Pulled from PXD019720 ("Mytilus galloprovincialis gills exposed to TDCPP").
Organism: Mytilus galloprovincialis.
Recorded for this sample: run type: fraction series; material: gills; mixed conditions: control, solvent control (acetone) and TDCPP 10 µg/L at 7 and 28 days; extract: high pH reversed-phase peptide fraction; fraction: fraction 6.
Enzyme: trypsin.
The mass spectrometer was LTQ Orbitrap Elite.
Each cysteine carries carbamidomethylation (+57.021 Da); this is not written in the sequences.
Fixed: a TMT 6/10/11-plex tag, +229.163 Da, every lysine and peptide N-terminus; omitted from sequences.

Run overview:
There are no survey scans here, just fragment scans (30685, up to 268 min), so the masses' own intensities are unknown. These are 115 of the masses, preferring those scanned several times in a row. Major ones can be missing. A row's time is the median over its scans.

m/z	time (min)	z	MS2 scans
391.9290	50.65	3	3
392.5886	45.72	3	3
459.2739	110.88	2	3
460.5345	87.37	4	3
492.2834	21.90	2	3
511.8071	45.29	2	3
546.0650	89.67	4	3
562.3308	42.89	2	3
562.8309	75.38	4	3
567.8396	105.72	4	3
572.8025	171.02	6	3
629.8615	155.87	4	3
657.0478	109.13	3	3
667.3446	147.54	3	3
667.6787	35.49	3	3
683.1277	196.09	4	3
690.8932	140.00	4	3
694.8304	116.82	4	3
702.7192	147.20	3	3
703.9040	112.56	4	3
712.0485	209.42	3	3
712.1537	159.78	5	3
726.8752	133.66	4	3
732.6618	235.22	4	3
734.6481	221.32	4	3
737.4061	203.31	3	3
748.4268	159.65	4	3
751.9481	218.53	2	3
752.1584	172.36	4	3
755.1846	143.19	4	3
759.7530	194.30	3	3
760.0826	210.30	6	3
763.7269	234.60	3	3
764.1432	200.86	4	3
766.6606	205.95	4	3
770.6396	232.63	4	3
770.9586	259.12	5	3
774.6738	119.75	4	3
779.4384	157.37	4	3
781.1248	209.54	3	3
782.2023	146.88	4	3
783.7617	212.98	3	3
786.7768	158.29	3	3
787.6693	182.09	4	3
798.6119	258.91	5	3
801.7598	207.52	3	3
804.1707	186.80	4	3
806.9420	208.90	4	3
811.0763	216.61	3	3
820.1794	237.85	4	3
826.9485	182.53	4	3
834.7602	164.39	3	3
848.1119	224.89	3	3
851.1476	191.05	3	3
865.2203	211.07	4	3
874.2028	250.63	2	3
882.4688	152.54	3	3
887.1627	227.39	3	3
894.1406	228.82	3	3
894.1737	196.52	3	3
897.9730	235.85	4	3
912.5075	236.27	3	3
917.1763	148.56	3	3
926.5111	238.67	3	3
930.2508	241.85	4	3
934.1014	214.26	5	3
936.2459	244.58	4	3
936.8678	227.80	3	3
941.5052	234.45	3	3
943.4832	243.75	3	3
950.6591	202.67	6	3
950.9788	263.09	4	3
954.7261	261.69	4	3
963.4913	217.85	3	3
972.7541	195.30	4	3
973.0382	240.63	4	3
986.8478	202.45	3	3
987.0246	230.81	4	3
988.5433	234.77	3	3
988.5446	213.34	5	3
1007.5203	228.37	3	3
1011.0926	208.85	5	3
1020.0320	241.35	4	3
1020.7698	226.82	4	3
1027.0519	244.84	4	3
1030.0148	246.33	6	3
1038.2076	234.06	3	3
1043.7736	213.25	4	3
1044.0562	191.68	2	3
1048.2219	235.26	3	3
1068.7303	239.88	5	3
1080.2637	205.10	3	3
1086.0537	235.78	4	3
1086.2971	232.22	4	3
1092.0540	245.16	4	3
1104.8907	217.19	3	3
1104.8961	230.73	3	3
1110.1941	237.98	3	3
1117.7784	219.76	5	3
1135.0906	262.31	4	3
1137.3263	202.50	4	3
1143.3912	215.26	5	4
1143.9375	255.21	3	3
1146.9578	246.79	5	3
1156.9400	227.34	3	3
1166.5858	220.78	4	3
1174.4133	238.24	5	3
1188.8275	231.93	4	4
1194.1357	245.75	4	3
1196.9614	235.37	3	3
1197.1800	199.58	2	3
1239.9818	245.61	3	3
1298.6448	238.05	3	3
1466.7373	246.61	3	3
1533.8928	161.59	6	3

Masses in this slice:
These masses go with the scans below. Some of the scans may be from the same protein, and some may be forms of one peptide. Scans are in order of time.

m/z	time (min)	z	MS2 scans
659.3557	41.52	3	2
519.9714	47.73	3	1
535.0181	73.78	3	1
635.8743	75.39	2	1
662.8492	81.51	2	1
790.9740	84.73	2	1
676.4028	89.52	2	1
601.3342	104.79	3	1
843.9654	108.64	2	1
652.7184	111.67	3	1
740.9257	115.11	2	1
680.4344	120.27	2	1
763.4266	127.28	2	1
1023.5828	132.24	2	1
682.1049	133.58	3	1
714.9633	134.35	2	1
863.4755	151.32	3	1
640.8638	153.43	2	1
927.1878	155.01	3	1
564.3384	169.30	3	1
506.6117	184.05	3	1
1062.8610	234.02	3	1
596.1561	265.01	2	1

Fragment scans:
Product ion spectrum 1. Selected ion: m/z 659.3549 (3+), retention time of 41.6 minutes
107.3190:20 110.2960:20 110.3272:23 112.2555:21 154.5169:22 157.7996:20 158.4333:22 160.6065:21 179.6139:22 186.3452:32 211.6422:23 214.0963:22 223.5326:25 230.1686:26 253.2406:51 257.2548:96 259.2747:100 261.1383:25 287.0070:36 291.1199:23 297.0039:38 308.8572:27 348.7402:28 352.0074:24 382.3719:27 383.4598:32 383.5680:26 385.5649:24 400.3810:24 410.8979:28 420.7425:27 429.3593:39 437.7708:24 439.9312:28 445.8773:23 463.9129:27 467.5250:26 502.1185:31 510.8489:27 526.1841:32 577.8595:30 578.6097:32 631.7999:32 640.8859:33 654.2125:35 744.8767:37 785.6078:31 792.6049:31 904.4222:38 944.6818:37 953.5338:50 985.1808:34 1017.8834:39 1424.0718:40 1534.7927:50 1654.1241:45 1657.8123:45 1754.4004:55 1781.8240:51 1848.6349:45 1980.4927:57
Identified fragments: no ion series assigned
Ranked matches: unknown

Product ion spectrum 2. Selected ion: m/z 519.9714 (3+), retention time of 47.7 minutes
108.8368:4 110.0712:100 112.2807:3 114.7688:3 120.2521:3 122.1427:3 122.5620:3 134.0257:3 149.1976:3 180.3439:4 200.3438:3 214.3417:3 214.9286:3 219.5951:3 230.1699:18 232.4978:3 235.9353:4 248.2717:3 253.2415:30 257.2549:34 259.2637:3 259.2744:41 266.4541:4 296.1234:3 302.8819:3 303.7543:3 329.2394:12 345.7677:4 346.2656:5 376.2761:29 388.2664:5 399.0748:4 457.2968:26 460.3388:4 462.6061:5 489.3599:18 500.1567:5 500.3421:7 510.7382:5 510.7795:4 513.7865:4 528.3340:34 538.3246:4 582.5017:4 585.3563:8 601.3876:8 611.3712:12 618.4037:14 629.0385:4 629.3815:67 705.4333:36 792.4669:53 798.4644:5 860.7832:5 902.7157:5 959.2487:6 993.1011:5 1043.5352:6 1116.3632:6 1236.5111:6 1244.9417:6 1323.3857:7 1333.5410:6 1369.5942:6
Identified fragments: 110.0712 is immonium H, 230.1699 is intact tag, 329.2394 is b1, 376.2761 is y1, 457.2968 is b2, 489.3599 is y2, 500.3421 is a3, 528.3340 is b3, 601.3876 is a4, 611.3712 is b4-H2O, 618.4037 is y3, 629.3815 is b4, 705.4333 is y4, 792.4669 is y5
Ranked matches:
  VQATHSSEIK, confident
Source protein: Carbonic anhydrase (MGAL_10B056344, A0A8B6EJ38)

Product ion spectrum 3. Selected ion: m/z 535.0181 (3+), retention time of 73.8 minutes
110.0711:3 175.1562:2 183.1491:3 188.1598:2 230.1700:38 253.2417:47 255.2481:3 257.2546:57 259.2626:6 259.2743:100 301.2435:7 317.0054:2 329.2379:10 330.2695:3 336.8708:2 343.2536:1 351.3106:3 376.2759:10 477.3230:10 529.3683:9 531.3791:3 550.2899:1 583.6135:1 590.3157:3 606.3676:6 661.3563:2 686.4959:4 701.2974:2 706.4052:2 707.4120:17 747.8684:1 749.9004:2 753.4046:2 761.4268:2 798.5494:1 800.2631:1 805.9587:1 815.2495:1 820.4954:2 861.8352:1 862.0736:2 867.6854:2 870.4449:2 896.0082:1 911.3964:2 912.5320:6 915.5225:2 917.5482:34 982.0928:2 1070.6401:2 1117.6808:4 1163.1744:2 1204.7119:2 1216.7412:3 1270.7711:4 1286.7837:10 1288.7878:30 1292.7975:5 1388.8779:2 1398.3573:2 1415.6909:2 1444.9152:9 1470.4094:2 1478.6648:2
Identified fragments: 230.1700 is intact tag, 301.2435 is a1, 329.2379 is b1, 376.2759 is y1, 477.3230 is y2, 606.3676 is y3, 686.4959 is b2, 707.4120 is y4, 820.4954 is y5, 917.5482 is y6
Ranked matches:
  VKPITETK, confident
Source protein: Galectin (MGAL_10B059578, A0A8B6BXH8)

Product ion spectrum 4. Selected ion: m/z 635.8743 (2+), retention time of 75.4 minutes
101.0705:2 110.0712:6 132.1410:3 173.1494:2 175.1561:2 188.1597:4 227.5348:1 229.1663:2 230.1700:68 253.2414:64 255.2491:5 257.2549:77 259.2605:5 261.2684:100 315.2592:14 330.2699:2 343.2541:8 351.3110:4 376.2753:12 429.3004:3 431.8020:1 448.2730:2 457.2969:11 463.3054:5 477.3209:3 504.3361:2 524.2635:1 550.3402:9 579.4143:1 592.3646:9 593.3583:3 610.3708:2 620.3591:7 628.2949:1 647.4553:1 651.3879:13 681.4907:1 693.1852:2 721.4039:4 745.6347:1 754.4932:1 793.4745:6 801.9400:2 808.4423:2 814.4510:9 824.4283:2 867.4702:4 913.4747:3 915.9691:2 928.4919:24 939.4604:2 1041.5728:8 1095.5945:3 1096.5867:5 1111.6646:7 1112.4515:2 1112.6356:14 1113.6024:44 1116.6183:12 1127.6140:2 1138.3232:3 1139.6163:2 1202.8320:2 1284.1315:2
Identified fragments: 230.1700 is intact tag, 315.2592 is a1, 343.2541 is b1, 376.2753 is y1, 429.3004 is a2, 457.2969 is b2, 463.3054 is y2, 550.3402 is y3, 592.3646 is a3, 620.3591 is b3, 651.3879 is y4, 721.4039 is b4, 808.4423 is b5, 814.4510 is y5, 928.4919 is y6
Ranked matches:
  INYTSSK, confident
Source protein: MAGUK p55 subfamily member 6 (MGAL_10B005294, A0A8B6DCW7)

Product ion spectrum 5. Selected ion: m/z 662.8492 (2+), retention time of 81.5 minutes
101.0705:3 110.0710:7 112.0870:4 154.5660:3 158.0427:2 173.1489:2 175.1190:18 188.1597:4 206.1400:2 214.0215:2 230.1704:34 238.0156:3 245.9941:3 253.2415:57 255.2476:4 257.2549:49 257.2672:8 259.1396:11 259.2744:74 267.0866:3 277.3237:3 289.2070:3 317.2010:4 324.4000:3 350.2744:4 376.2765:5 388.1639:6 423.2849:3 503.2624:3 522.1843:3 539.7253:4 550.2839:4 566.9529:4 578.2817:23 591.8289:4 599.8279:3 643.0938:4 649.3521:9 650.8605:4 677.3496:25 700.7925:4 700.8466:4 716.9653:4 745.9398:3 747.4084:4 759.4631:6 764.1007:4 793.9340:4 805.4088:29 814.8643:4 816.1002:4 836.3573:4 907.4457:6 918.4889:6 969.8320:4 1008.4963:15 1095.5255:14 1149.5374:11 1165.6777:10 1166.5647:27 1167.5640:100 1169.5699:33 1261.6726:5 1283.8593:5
Identified fragments: 101.0705 is immonium Q, 112.0870 is immonium R-NH3, 175.1190 is y1, 230.1704 is intact tag, 259.1396 is y2-NH3, 289.2070 is a1, 317.2010 is b1, 388.1639 is int CVQ, 503.2624 is y4-NH3, 550.2839 is a3, 578.2817 is b3, 649.3521 is a4, 677.3496 is b4, 747.4084 is y6, 805.4088 is b5, 907.4457 is y7, 918.4889 is b6, 1008.4963 is y8
Ranked matches:
  STCVQLMTR, confident
Source protein: ATP-binding cassette, subfamily B (MDR/TAP), member 1 (MGAL_10B000800, A0A8B6DW57)

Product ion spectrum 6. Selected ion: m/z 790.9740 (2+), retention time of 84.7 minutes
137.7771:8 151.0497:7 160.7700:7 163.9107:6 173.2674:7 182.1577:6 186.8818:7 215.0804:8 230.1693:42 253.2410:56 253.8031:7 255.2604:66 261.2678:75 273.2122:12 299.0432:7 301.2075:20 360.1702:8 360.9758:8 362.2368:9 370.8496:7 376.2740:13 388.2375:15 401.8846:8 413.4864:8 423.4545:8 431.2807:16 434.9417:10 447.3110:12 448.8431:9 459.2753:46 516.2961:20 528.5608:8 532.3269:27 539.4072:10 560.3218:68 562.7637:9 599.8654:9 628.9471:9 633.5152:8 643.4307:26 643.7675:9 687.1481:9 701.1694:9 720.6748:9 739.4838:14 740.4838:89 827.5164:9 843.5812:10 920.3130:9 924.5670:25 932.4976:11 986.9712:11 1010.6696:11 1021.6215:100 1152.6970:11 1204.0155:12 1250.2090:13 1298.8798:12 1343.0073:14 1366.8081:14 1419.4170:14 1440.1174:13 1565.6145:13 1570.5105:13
Identified fragments: 230.1693 is intact tag, 273.2122 is a1, 301.2075 is b1, 376.2740 is y1, 388.2375 is b2, 431.2807 is a3, 447.3110 is y2, 459.2753 is b3, 532.3269 is a4, 560.3218 is b4, 643.4307 is y4, 740.4838 is y5, 827.5164 is y6, 924.5670 is y7, 1021.6215 is y8
Ranked matches:
  ASATPPSPPVAK, confident
Source protein: a variant or close relative of Histone H2A (MGAL_10B002524, A0A8B6DKU4)

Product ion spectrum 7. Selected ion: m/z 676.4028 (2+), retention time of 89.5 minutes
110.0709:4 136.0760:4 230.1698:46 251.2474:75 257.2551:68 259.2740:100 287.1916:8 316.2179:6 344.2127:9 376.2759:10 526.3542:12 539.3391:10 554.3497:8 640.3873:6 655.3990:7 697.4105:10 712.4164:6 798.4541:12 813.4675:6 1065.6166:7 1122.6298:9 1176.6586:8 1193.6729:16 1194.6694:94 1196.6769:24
Identified fragments: 136.0760 is immonium Y, 230.1698 is intact tag, 287.1916 is b1, 316.2179 is a2, 344.2127 is b2, 376.2759 is y1, 526.3542 is a4, 539.3391 is y2, 554.3497 is b4, 640.3873 is y3, 655.3990 is b5, 697.4105 is y4, 712.4164 is b6, 798.4541 is y5, 813.4675 is b7, 1065.6166 is y8
Ranked matches:
  GGPLTGTYK, confident
Source protein: Carbonic anhydrase (MGAL_10B056344, A0A8B6EJ38)

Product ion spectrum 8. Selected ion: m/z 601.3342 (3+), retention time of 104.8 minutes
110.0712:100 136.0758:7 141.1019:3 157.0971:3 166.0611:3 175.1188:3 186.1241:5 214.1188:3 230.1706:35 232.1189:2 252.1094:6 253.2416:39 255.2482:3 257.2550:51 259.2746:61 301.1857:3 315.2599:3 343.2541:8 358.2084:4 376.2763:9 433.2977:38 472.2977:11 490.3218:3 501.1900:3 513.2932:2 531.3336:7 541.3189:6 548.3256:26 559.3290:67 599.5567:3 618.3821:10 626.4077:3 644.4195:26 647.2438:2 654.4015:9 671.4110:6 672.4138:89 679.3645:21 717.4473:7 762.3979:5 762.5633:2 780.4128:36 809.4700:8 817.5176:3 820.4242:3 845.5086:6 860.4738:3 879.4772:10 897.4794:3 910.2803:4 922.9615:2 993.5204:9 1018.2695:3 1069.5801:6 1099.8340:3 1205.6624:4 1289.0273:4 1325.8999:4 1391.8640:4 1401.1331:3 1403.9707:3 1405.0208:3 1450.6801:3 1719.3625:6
Identified fragments: 110.0712 is immonium H, 186.1241 is int NV-CO, 214.1188 is int NV, 230.1706 is intact tag, 252.1094 is int HN, 315.2599 is a1, 343.2541 is b1, 376.2763 is y1, 433.2977 is y2, 472.2977 is b2, 531.3336 is a3, 541.3189 is b3-H2O, 548.3256 is y3, 559.3290 is b3, 644.4195 is a4, 654.4015 is b4-H2O, 672.4138 is b4, 679.3645 is y4, 762.3979 is y5-H2O, 780.4128 is y5, 809.4700 is b5, 879.4772 is y6, 993.5204 is y7
Ranked matches:
  LESIHNVTMDGK, confident
Source protein: MAGUK p55 subfamily member 6 (MGAL_10B005294, A0A8B6DCW7)

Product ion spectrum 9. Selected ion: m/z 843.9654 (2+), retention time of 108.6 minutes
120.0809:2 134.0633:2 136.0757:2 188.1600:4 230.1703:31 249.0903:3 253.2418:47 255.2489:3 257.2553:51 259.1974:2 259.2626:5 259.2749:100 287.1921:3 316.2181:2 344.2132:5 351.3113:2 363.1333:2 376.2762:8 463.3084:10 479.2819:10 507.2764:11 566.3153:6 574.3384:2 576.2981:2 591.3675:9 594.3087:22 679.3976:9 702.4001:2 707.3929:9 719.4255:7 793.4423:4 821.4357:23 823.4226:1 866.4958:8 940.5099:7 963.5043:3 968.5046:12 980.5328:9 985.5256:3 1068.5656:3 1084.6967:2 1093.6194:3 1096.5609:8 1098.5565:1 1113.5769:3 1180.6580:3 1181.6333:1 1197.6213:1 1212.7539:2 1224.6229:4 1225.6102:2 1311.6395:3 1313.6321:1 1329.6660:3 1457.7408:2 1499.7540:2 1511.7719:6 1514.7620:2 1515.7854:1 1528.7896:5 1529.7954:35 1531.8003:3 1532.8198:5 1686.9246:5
Identified fragments: 120.0809 is immonium F, 136.0757 is immonium Y, 230.1703 is intact tag, 259.1974 is a1, 287.1921 is b1, 316.2181 is a2, 344.2132 is b2, 376.2762 is y1, 463.3084 is y2, 479.2819 is a3, 507.2764 is b3, 566.3153 is a4, 574.3384 is y3-NH3, 576.2981 is b4-H2O, 591.3675 is y3, 594.3087 is b4, 679.3976 is a5, 702.4001 is y4-NH3, 707.3929 is b5, 719.4255 is y4, 793.4423 is a6, 821.4357 is b6, 866.4958 is y5, 940.5099 is a7, 963.5043 is y6-NH3, 968.5046 is b7, 980.5328 is y6, 1068.5656 is a8, 1093.6194 is y7, 1096.5609 is b8, 1180.6580 is y8, 1224.6229 is b9, 1686.9246 is parent
Ranked matches:
  GGYSINFQQSK, confident
Source protein: Galectin (MGAL_10B059578, A0A8B6BXH8)

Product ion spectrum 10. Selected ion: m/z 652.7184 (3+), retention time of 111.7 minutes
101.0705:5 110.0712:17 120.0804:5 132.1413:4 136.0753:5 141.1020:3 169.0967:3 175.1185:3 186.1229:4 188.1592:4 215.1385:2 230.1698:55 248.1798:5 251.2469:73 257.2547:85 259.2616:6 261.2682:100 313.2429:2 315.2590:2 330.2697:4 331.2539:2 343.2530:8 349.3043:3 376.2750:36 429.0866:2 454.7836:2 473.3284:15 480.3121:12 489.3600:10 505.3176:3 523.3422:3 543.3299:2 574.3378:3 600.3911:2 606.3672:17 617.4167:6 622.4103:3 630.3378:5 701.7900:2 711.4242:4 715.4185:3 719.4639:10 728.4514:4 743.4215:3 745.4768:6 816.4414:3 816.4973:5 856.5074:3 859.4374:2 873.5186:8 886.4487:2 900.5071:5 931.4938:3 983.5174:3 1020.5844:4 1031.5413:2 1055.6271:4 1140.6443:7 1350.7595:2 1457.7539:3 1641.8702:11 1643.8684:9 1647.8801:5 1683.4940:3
Identified fragments: 120.0804 is immonium F, 136.0753 is immonium Y, 230.1698 is intact tag, 376.2750 is y1, 505.3176 is y2, 606.3672 is y3, 719.4639 is y4, 816.4973 is y5, 856.5074 is y6-NH3, 873.5186 is y6, 1020.5844 is y7, 1140.6443 is b6, 1350.7595 is b8
Ranked matches:
  GKYEFGPITEK, confident
Source protein: Amine sulfotransferase (MGAL_10B017526, A0A8B6EVB8)

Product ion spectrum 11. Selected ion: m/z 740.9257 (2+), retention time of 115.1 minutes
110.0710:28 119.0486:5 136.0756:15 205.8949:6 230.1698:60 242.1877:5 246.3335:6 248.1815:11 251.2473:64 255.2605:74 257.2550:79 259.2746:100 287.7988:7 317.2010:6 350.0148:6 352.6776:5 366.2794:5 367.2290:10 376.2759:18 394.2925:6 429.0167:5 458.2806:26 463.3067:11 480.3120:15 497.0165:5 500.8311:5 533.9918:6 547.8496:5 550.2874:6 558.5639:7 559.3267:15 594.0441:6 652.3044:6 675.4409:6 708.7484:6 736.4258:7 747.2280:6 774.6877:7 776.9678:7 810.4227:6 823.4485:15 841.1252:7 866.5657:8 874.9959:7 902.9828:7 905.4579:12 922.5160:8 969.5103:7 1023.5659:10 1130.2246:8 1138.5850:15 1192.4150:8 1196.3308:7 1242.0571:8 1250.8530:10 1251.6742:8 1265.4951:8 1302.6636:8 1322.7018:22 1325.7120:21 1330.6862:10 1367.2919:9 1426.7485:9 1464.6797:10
Identified fragments: 230.1698 is intact tag, 376.2759 is y1, 458.2806 is b2, 463.3067 is y2, 559.3267 is b3, 736.4258 is y4, 823.4485 is y5, 905.4579 is b6, 922.5160 is y6, 1023.5659 is y7, 1138.5850 is y8
Ranked matches:
  IDTVSCLSK, fairly confident
Source protein: Amine sulfotransferase (MGAL_10B017526, A0A8B6EVB8)

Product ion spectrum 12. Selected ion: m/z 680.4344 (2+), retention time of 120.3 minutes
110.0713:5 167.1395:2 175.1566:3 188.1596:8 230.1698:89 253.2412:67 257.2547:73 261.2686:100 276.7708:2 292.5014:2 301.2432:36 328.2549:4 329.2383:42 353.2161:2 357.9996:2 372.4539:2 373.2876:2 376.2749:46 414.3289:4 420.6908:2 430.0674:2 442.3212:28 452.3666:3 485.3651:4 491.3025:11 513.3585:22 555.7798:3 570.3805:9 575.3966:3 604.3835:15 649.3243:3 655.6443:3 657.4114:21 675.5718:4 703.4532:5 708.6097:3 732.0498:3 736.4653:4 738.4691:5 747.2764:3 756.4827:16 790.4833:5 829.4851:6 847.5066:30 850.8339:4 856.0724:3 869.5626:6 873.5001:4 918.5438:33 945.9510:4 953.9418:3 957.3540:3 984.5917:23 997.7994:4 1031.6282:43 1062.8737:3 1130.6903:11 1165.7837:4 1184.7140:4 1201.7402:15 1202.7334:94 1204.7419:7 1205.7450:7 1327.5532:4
Identified fragments: 230.1698 is intact tag, 301.2432 is a1, 329.2383 is b1, 376.2749 is y1, 414.3289 is a2, 442.3212 is b2, 485.3651 is a3, 491.3025 is y2, 513.3585 is b3, 570.3805 is b4, 604.3835 is y3, 657.4114 is b5, 703.4532 is y4, 738.4691 is b6-H2O, 756.4827 is b6, 790.4833 is y5, 847.5066 is y6, 869.5626 is b7, 918.5438 is y7, 984.5917 is b8, 1031.6282 is y8
Ranked matches:
  VLAGSVIDK, confident
Source protein: MAGUK p55 subfamily member 6 (MGAL_10B005294, A0A8B6DCW7)

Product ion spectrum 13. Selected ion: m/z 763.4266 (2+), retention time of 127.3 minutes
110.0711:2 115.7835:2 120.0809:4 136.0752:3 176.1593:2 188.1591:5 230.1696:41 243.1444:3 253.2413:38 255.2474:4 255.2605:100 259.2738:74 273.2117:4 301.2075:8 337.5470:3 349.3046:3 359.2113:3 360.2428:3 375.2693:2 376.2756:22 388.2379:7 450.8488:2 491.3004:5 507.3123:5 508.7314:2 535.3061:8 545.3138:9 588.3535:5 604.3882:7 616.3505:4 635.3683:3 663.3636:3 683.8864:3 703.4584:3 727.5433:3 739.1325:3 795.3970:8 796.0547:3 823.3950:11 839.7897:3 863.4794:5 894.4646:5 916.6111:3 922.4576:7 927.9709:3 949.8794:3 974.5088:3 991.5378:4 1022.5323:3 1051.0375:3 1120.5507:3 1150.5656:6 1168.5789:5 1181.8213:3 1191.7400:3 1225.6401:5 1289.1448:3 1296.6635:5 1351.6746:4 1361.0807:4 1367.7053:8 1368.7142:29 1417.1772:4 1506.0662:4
Identified fragments: no ion series assigned
Ranked matches: no confident match

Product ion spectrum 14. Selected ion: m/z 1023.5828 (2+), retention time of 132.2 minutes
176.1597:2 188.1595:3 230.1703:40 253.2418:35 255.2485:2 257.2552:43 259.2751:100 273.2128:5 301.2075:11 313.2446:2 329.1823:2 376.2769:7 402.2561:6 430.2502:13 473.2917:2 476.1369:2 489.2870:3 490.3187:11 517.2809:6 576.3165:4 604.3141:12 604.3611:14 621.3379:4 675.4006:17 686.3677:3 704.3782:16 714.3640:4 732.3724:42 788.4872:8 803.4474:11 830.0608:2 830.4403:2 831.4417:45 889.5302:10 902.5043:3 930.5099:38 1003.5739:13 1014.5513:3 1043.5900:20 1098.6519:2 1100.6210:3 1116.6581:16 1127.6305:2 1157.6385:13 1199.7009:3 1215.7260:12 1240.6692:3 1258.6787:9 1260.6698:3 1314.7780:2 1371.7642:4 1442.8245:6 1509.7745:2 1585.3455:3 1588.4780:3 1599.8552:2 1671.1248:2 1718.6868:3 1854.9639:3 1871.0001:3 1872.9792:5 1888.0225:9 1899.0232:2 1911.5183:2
Identified fragments: 230.1703 is intact tag, 273.2128 is a1, 301.2075 is b1, 329.1823 is int LNT, 376.2769 is y1, 402.2561 is a2, 430.2502 is b2, 473.2917 is y2-NH3, 489.2870 is a3, 490.3187 is y2, 517.2809 is b3, 576.3165 is a4, 604.3141 is b4, 604.3611 is y3, 675.4006 is y4, 704.3782 is a5, 714.3640 is b5-H2O, 732.3724 is b5, 788.4872 is y5, 803.4474 is a6, 831.4417 is b6, 889.5302 is y6, 930.5099 is b7, 1003.5739 is y7, 1043.5900 is b8, 1098.6519 is y8-H2O, 1116.6581 is y8, 1157.6385 is b9, 1215.7260 is y9, 1240.6692 is b10-H2O, 1258.6787 is b10, 1371.7642 is b11
Ranked matches:
  AESSQVVLNTLANNK, confident
Source protein: Galectin (MGAL_10B059578, A0A8B6BXH8)

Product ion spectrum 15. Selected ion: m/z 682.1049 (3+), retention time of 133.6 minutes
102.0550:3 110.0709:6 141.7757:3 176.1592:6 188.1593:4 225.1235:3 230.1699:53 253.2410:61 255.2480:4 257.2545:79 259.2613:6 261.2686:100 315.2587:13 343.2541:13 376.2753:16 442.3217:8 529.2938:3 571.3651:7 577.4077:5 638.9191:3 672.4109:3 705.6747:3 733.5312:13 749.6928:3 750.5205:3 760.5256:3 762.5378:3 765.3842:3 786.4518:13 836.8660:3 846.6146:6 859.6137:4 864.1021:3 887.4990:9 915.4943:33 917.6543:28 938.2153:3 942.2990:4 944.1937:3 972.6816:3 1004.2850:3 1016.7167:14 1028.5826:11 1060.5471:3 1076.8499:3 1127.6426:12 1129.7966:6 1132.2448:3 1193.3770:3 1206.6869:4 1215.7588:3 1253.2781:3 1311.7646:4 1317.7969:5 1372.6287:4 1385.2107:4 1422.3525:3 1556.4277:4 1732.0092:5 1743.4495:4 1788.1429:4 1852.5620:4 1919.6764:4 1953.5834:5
Identified fragments: 102.0550 is immonium E, 230.1699 is intact tag, 315.2587 is a1, 343.2541 is b1, 376.2753 is y1, 442.3217 is b2, 571.3651 is b3, 672.4109 is b4, 733.5312 is y2, 786.4518 is b5, 846.6146 is y3, 887.4990 is a6, 915.4943 is b6, 917.6543 is y4, 1016.7167 is y5, 1028.5826 is b7, 1127.6426 is b8, 1129.7966 is y6, 1311.7646 is b10
Ranked matches:
  LVETNELVAIKK, confident
Source protein: Glycogen synthase kinase 3 beta (MGAL_10B067063, A0A8B6CP94)

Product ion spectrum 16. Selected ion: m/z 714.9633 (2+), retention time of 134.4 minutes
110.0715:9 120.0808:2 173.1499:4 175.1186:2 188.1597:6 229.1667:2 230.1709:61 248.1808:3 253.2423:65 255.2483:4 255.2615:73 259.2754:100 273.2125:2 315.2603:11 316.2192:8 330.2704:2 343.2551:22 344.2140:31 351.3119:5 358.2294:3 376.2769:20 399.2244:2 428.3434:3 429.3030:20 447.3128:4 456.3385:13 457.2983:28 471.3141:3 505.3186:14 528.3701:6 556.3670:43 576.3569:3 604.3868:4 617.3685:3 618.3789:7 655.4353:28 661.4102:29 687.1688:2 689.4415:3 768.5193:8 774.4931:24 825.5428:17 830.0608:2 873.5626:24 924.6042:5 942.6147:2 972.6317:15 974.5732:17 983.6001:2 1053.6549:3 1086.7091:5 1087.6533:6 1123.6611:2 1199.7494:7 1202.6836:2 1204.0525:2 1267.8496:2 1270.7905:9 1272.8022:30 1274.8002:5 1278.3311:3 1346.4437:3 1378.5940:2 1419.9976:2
Identified fragments: 230.1709 is intact tag, 316.2192 is a1, 344.2140 is b1, 376.2769 is y1, 399.2244 is int LGVE, 429.3030 is a2, 457.2983 is b2, 505.3186 is y2, 528.3701 is a3, 556.3670 is b3, 604.3868 is y3, 655.4353 is b4, 661.4102 is y4, 768.5193 is b5, 774.4931 is y5, 825.5428 is b6, 873.5626 is y6, 924.6042 is b7, 972.6317 is y7, 1053.6549 is b8
Ranked matches:
  NIVVLGVEK, confident
Source protein: Proteasome subunit alpha type (MGAL_10B051070, A0A8B6HUT7)

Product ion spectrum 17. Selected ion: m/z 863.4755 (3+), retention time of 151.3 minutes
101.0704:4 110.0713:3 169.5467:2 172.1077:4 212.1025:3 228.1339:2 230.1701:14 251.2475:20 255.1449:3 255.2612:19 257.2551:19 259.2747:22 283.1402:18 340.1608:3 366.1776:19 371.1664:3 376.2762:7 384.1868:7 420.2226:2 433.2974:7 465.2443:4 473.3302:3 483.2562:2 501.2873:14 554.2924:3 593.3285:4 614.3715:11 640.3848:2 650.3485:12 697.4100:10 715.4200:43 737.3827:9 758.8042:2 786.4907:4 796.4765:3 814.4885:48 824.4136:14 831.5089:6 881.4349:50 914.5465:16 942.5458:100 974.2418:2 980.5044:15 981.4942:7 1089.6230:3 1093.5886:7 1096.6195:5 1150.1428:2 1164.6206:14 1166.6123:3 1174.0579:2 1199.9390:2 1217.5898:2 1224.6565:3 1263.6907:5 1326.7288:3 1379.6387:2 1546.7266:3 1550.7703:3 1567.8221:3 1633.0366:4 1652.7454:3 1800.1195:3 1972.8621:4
Identified fragments: 101.0704 is immonium Q, 228.1339 is int VQ, 230.1701 is intact tag, 283.1402 is int QPG, 376.2762 is y1, 384.1868 is int PGQT, 433.2974 is y2, 483.2562 is int PGQTV, 501.2873 is b3, 554.2924 is int PGQTVA, 593.3285 is y3, 614.3715 is b4, 650.3485 is y4, 697.4100 is b5-H2O, 715.4200 is b5, 737.3827 is y5, 786.4907 is a6, 796.4765 is b6-H2O, 814.4885 is b6, 824.4136 is y6, 881.4349 is y7, 914.5465 is a7, 942.5458 is b7, 980.5044 is y8, 1093.5886 is y9, 1096.6195 is b9, 1164.6206 is y10, 1263.6907 is y11
Ranked matches:
  GVDLTVQPGQTVALVGSSGCGK, confident
Source protein: ATP-binding cassette, subfamily B (MDR/TAP), member 1 (MGAL_10B000800, A0A8B6DW57)

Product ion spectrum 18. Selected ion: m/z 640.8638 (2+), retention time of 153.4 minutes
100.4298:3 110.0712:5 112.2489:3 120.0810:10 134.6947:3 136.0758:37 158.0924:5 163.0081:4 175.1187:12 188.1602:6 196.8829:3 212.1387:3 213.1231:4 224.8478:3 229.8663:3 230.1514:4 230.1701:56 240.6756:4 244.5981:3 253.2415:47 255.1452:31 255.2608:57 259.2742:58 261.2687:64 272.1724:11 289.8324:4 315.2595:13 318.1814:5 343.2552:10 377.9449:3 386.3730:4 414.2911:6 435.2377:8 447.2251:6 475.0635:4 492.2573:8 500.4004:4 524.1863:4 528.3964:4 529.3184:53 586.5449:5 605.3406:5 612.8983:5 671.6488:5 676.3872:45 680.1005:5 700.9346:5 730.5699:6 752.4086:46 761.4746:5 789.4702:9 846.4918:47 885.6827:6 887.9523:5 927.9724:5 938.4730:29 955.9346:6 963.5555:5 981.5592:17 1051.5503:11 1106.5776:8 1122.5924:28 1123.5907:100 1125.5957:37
Identified fragments: 120.0810 is immonium F, 136.0758 is immonium Y, 158.0924 is y1-NH3, 175.1187 is y1, 230.1701 is intact tag, 255.1452 is y2-NH3, 272.1724 is y2, 315.2595 is a1, 318.1814 is int FIG, 343.2552 is b1, 414.2911 is b2, 435.2377 is y3, 447.2251 is int ADFI, 492.2573 is y4, 529.3184 is b3, 605.3406 is y5, 676.3872 is b4, 752.4086 is y6, 761.4746 is a5, 789.4702 is b5, 846.4918 is b6, 938.4730 is y8
Ranked matches:
  LADFIGYPR, confident
Source protein: Amine sulfotransferase (MGAL_10B017526, A0A8B6EVB8)

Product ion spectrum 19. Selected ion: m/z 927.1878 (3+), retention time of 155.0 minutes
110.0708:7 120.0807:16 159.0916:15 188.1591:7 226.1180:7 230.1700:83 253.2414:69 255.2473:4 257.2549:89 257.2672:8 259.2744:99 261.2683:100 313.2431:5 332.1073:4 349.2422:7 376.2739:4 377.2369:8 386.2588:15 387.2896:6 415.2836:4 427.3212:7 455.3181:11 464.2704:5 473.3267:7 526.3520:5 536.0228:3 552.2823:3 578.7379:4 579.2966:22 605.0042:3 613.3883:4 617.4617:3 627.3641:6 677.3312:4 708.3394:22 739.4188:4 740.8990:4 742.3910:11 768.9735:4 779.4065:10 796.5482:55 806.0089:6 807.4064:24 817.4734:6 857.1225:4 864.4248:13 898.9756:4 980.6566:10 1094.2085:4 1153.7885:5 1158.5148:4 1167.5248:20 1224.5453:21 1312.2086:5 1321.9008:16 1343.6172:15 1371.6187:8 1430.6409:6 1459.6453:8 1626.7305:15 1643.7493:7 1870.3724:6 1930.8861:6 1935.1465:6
Identified fragments: 120.0807 is immonium F, 230.1700 is intact tag, 332.1073 is int SDE, 349.2422 is a1, 377.2369 is b1, 464.2704 is b2, 526.3520 is int PAK, 579.2966 is b3, 613.3883 is int SPAK, 708.3394 is b4, 779.4065 is a5, 796.5482 is y5, 807.4064 is b5, 864.4248 is b6, 980.6566 is int PAKPK, 1153.7885 is y6, 1167.5248 is b9, 1224.5453 is b10, 1321.9008 is y8, 1343.6172 is a11, 1371.6187 is b11, 1626.7305 is b14
Ranked matches:
  FSDEVGSTDGFSPAKPKPLL, confident
Source protein: 5'-nucleotidase domain-containing protein 1 (MGAL_10B008132, A0A8B6G0B0)

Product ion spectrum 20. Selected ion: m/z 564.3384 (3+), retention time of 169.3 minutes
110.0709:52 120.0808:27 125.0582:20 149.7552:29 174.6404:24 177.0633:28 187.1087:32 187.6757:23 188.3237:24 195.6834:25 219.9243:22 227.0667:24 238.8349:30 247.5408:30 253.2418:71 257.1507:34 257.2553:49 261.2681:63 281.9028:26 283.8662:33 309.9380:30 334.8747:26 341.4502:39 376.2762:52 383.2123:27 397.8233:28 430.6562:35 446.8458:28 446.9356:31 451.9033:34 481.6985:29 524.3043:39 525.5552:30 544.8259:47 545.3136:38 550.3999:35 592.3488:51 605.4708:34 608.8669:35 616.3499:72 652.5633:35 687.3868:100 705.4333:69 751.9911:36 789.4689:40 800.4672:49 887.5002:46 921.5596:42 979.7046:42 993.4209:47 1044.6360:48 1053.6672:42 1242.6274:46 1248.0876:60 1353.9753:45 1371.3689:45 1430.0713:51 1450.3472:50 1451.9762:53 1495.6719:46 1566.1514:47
Identified fragments: 376.2762 is y1, 545.3136 is b3, 592.3488 is y3, 616.3499 is b4, 687.3868 is b5, 705.4333 is y4, 800.4672 is b6, 887.5002 is b7
Ranked matches:
  SVEAALSVLSEK, confident
Source protein: Coiled-coil domain-containing protein (MGAL_10B045617, A0A8B6H8A5)

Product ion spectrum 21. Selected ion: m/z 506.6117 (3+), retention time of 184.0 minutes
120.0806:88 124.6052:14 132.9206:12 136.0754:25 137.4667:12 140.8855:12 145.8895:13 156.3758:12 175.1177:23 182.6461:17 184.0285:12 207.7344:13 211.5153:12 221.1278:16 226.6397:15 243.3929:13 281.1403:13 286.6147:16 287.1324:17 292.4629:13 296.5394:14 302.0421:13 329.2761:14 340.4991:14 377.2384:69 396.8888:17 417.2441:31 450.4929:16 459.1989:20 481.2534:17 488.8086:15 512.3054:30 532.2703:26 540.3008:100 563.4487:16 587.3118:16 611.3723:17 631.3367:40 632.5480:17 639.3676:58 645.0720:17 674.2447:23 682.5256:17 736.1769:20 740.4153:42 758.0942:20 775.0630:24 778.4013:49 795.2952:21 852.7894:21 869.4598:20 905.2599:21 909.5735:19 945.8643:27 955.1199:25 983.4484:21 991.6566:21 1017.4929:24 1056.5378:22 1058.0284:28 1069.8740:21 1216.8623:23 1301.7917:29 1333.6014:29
Identified fragments: 120.0806 is immonium F, 136.0754 is immonium Y, 175.1177 is y1, 287.1324 is y2-NH3, 377.2384 is b1, 417.2441 is y3, 481.2534 is y8-NH3^2, 512.3054 is a2, 532.2703 is y4, 540.3008 is b2, 611.3723 is a3, 631.3367 is y5, 639.3676 is b3, 740.4153 is b4, 778.4013 is y6
Ranked matches:
  FYVTFVDLER, confident
Source protein: L-dopachrome isomerase (MGAL_10B024799, A0A8B6E3V3)

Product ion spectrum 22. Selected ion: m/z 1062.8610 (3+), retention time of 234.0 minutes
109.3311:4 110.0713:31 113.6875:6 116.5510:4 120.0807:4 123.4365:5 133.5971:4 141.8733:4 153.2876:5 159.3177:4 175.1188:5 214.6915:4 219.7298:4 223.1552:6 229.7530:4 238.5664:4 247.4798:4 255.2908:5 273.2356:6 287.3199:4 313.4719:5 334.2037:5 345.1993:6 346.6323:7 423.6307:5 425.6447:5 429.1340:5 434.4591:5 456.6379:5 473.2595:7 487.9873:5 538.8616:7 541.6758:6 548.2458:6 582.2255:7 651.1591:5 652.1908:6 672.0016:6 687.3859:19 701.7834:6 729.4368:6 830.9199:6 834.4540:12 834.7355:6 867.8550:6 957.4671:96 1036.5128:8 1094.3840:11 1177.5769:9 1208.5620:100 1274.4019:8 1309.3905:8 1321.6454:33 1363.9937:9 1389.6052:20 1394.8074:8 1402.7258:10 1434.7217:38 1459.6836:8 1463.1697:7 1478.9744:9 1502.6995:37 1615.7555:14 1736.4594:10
Identified fragments: 110.0713 is immonium H, 120.0807 is immonium F, 175.1188 is y1, 345.1993 is b1, 473.2595 is b3, 687.3859 is b5, 834.4540 is b6, 957.4671 is y7, 1036.5128 is b8, 1208.5620 is b10, 1321.6454 is b11, 1389.6052 is y11, 1434.7217 is b12, 1502.6995 is y12
Ranked matches:
  DAGLTFSDGDILHILTSEDPNWWQAR, confident
Source protein: MAGUK p55 subfamily member 6 (MGAL_10B005294, A0A8B6DCW7)

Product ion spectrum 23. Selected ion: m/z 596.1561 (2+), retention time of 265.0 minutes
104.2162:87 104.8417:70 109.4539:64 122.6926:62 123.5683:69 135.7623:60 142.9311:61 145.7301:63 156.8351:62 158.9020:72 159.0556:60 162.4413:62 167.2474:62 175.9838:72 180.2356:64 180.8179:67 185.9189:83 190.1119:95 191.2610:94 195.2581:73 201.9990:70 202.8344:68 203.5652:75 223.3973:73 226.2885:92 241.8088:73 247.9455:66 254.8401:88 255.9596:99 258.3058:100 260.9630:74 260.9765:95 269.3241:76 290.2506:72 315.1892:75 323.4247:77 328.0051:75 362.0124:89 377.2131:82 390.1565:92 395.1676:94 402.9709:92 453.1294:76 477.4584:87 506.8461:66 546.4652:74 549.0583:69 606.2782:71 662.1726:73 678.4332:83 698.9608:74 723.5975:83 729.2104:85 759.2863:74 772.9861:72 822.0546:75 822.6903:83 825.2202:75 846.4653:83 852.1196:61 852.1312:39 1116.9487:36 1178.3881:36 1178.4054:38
Identified fragments: no ion series assigned
Ranked matches: unassigned

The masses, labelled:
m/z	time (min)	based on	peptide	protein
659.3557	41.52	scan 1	unknown	-
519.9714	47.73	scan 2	VQATHSSEIK	Carbonic anhydrase (A0A8B6EJ38)
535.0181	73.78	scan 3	VKPITETK	Galectin (A0A8B6BXH8)
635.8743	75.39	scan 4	INYTSSK	MAGUK p55 subfamily member 6 (A0A8B6DCW7)
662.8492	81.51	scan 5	STCVQLMTR	ATP-binding cassette, subfamily B (MDR/TAP), member 1 (A0A8B6DW57)
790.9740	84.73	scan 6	ASATPPSPPVAK	a variant or close relative of Histone H2A (A0A8B6DKU4)
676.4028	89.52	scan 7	GGPLTGTYK	Carbonic anhydrase (A0A8B6EJ38)
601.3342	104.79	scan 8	LESIHNVTMDGK	MAGUK p55 subfamily member 6 (A0A8B6DCW7)
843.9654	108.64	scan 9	GGYSINFQQSK	Galectin (A0A8B6BXH8)
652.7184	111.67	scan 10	GKYEFGPITEK	Amine sulfotransferase (A0A8B6EVB8)
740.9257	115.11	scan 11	IDTVSCLSK	Amine sulfotransferase (A0A8B6EVB8)
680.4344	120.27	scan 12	VLAGSVIDK	MAGUK p55 subfamily member 6 (A0A8B6DCW7)
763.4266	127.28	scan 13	unknown	-
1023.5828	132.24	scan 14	AESSQVVLNTLANNK	Galectin (A0A8B6BXH8)
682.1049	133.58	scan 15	LVETNELVAIKK	Glycogen synthase kinase 3 beta (A0A8B6CP94)
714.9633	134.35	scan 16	NIVVLGVEK	Proteasome subunit alpha type (A0A8B6HUT7)
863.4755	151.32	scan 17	GVDLTVQPGQTVALVGSSGCGK	ATP-binding cassette, subfamily B (MDR/TAP), member 1 (A0A8B6DW57)
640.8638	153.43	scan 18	LADFIGYPR	Amine sulfotransferase (A0A8B6EVB8)
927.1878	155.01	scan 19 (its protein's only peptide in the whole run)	FSDEVGSTDGFSPAKPKPLL	5'-nucleotidase domain-containing protein 1 (A0A8B6G0B0) (rests on one peptide)
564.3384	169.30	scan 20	SVEAALSVLSEK	Coiled-coil domain-containing protein (A0A8B6H8A5)
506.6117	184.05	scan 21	FYVTFVDLER	L-dopachrome isomerase (A0A8B6E3V3)
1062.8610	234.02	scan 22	DAGLTFSDGDILHILTSEDPNWWQAR	MAGUK p55 subfamily member 6 (A0A8B6DCW7)
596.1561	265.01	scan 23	unknown	-

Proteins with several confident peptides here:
- Scans 2 and 7: 2 peptides of Carbonic anhydrase (MGAL_10B056344, A0A8B6EJ38). These scans cover residues 68-86 of its 255 residues.
- Scans 3, 9 and 14: 3 peptides of Galectin (MGAL_10B059578, A0A8B6BXH8). These scans cover residues 37-47, 61-75 and 101-108 of its 145 residues.
- Scans 4, 8, 12 and 22: 4 peptides of MAGUK p55 subfamily member 6 (MGAL_10B005294, A0A8B6DCW7). These scans cover residues 174-182, 254-279, 328-334 and 438-449 of its 569 residues.
- Scans 5 and 17: 2 peptides of ATP-binding cassette, subfamily B (MDR/TAP), member 1 (MGAL_10B000800, A0A8B6DW57). These scans cover residues 466-496 of its 1789 residues.
- Scans 10, 11 and 18: 3 peptides of Amine sulfotransferase (MGAL_10B017526, A0A8B6EVB8). These scans cover residues 7-17 and 222-239 of its 318 residues.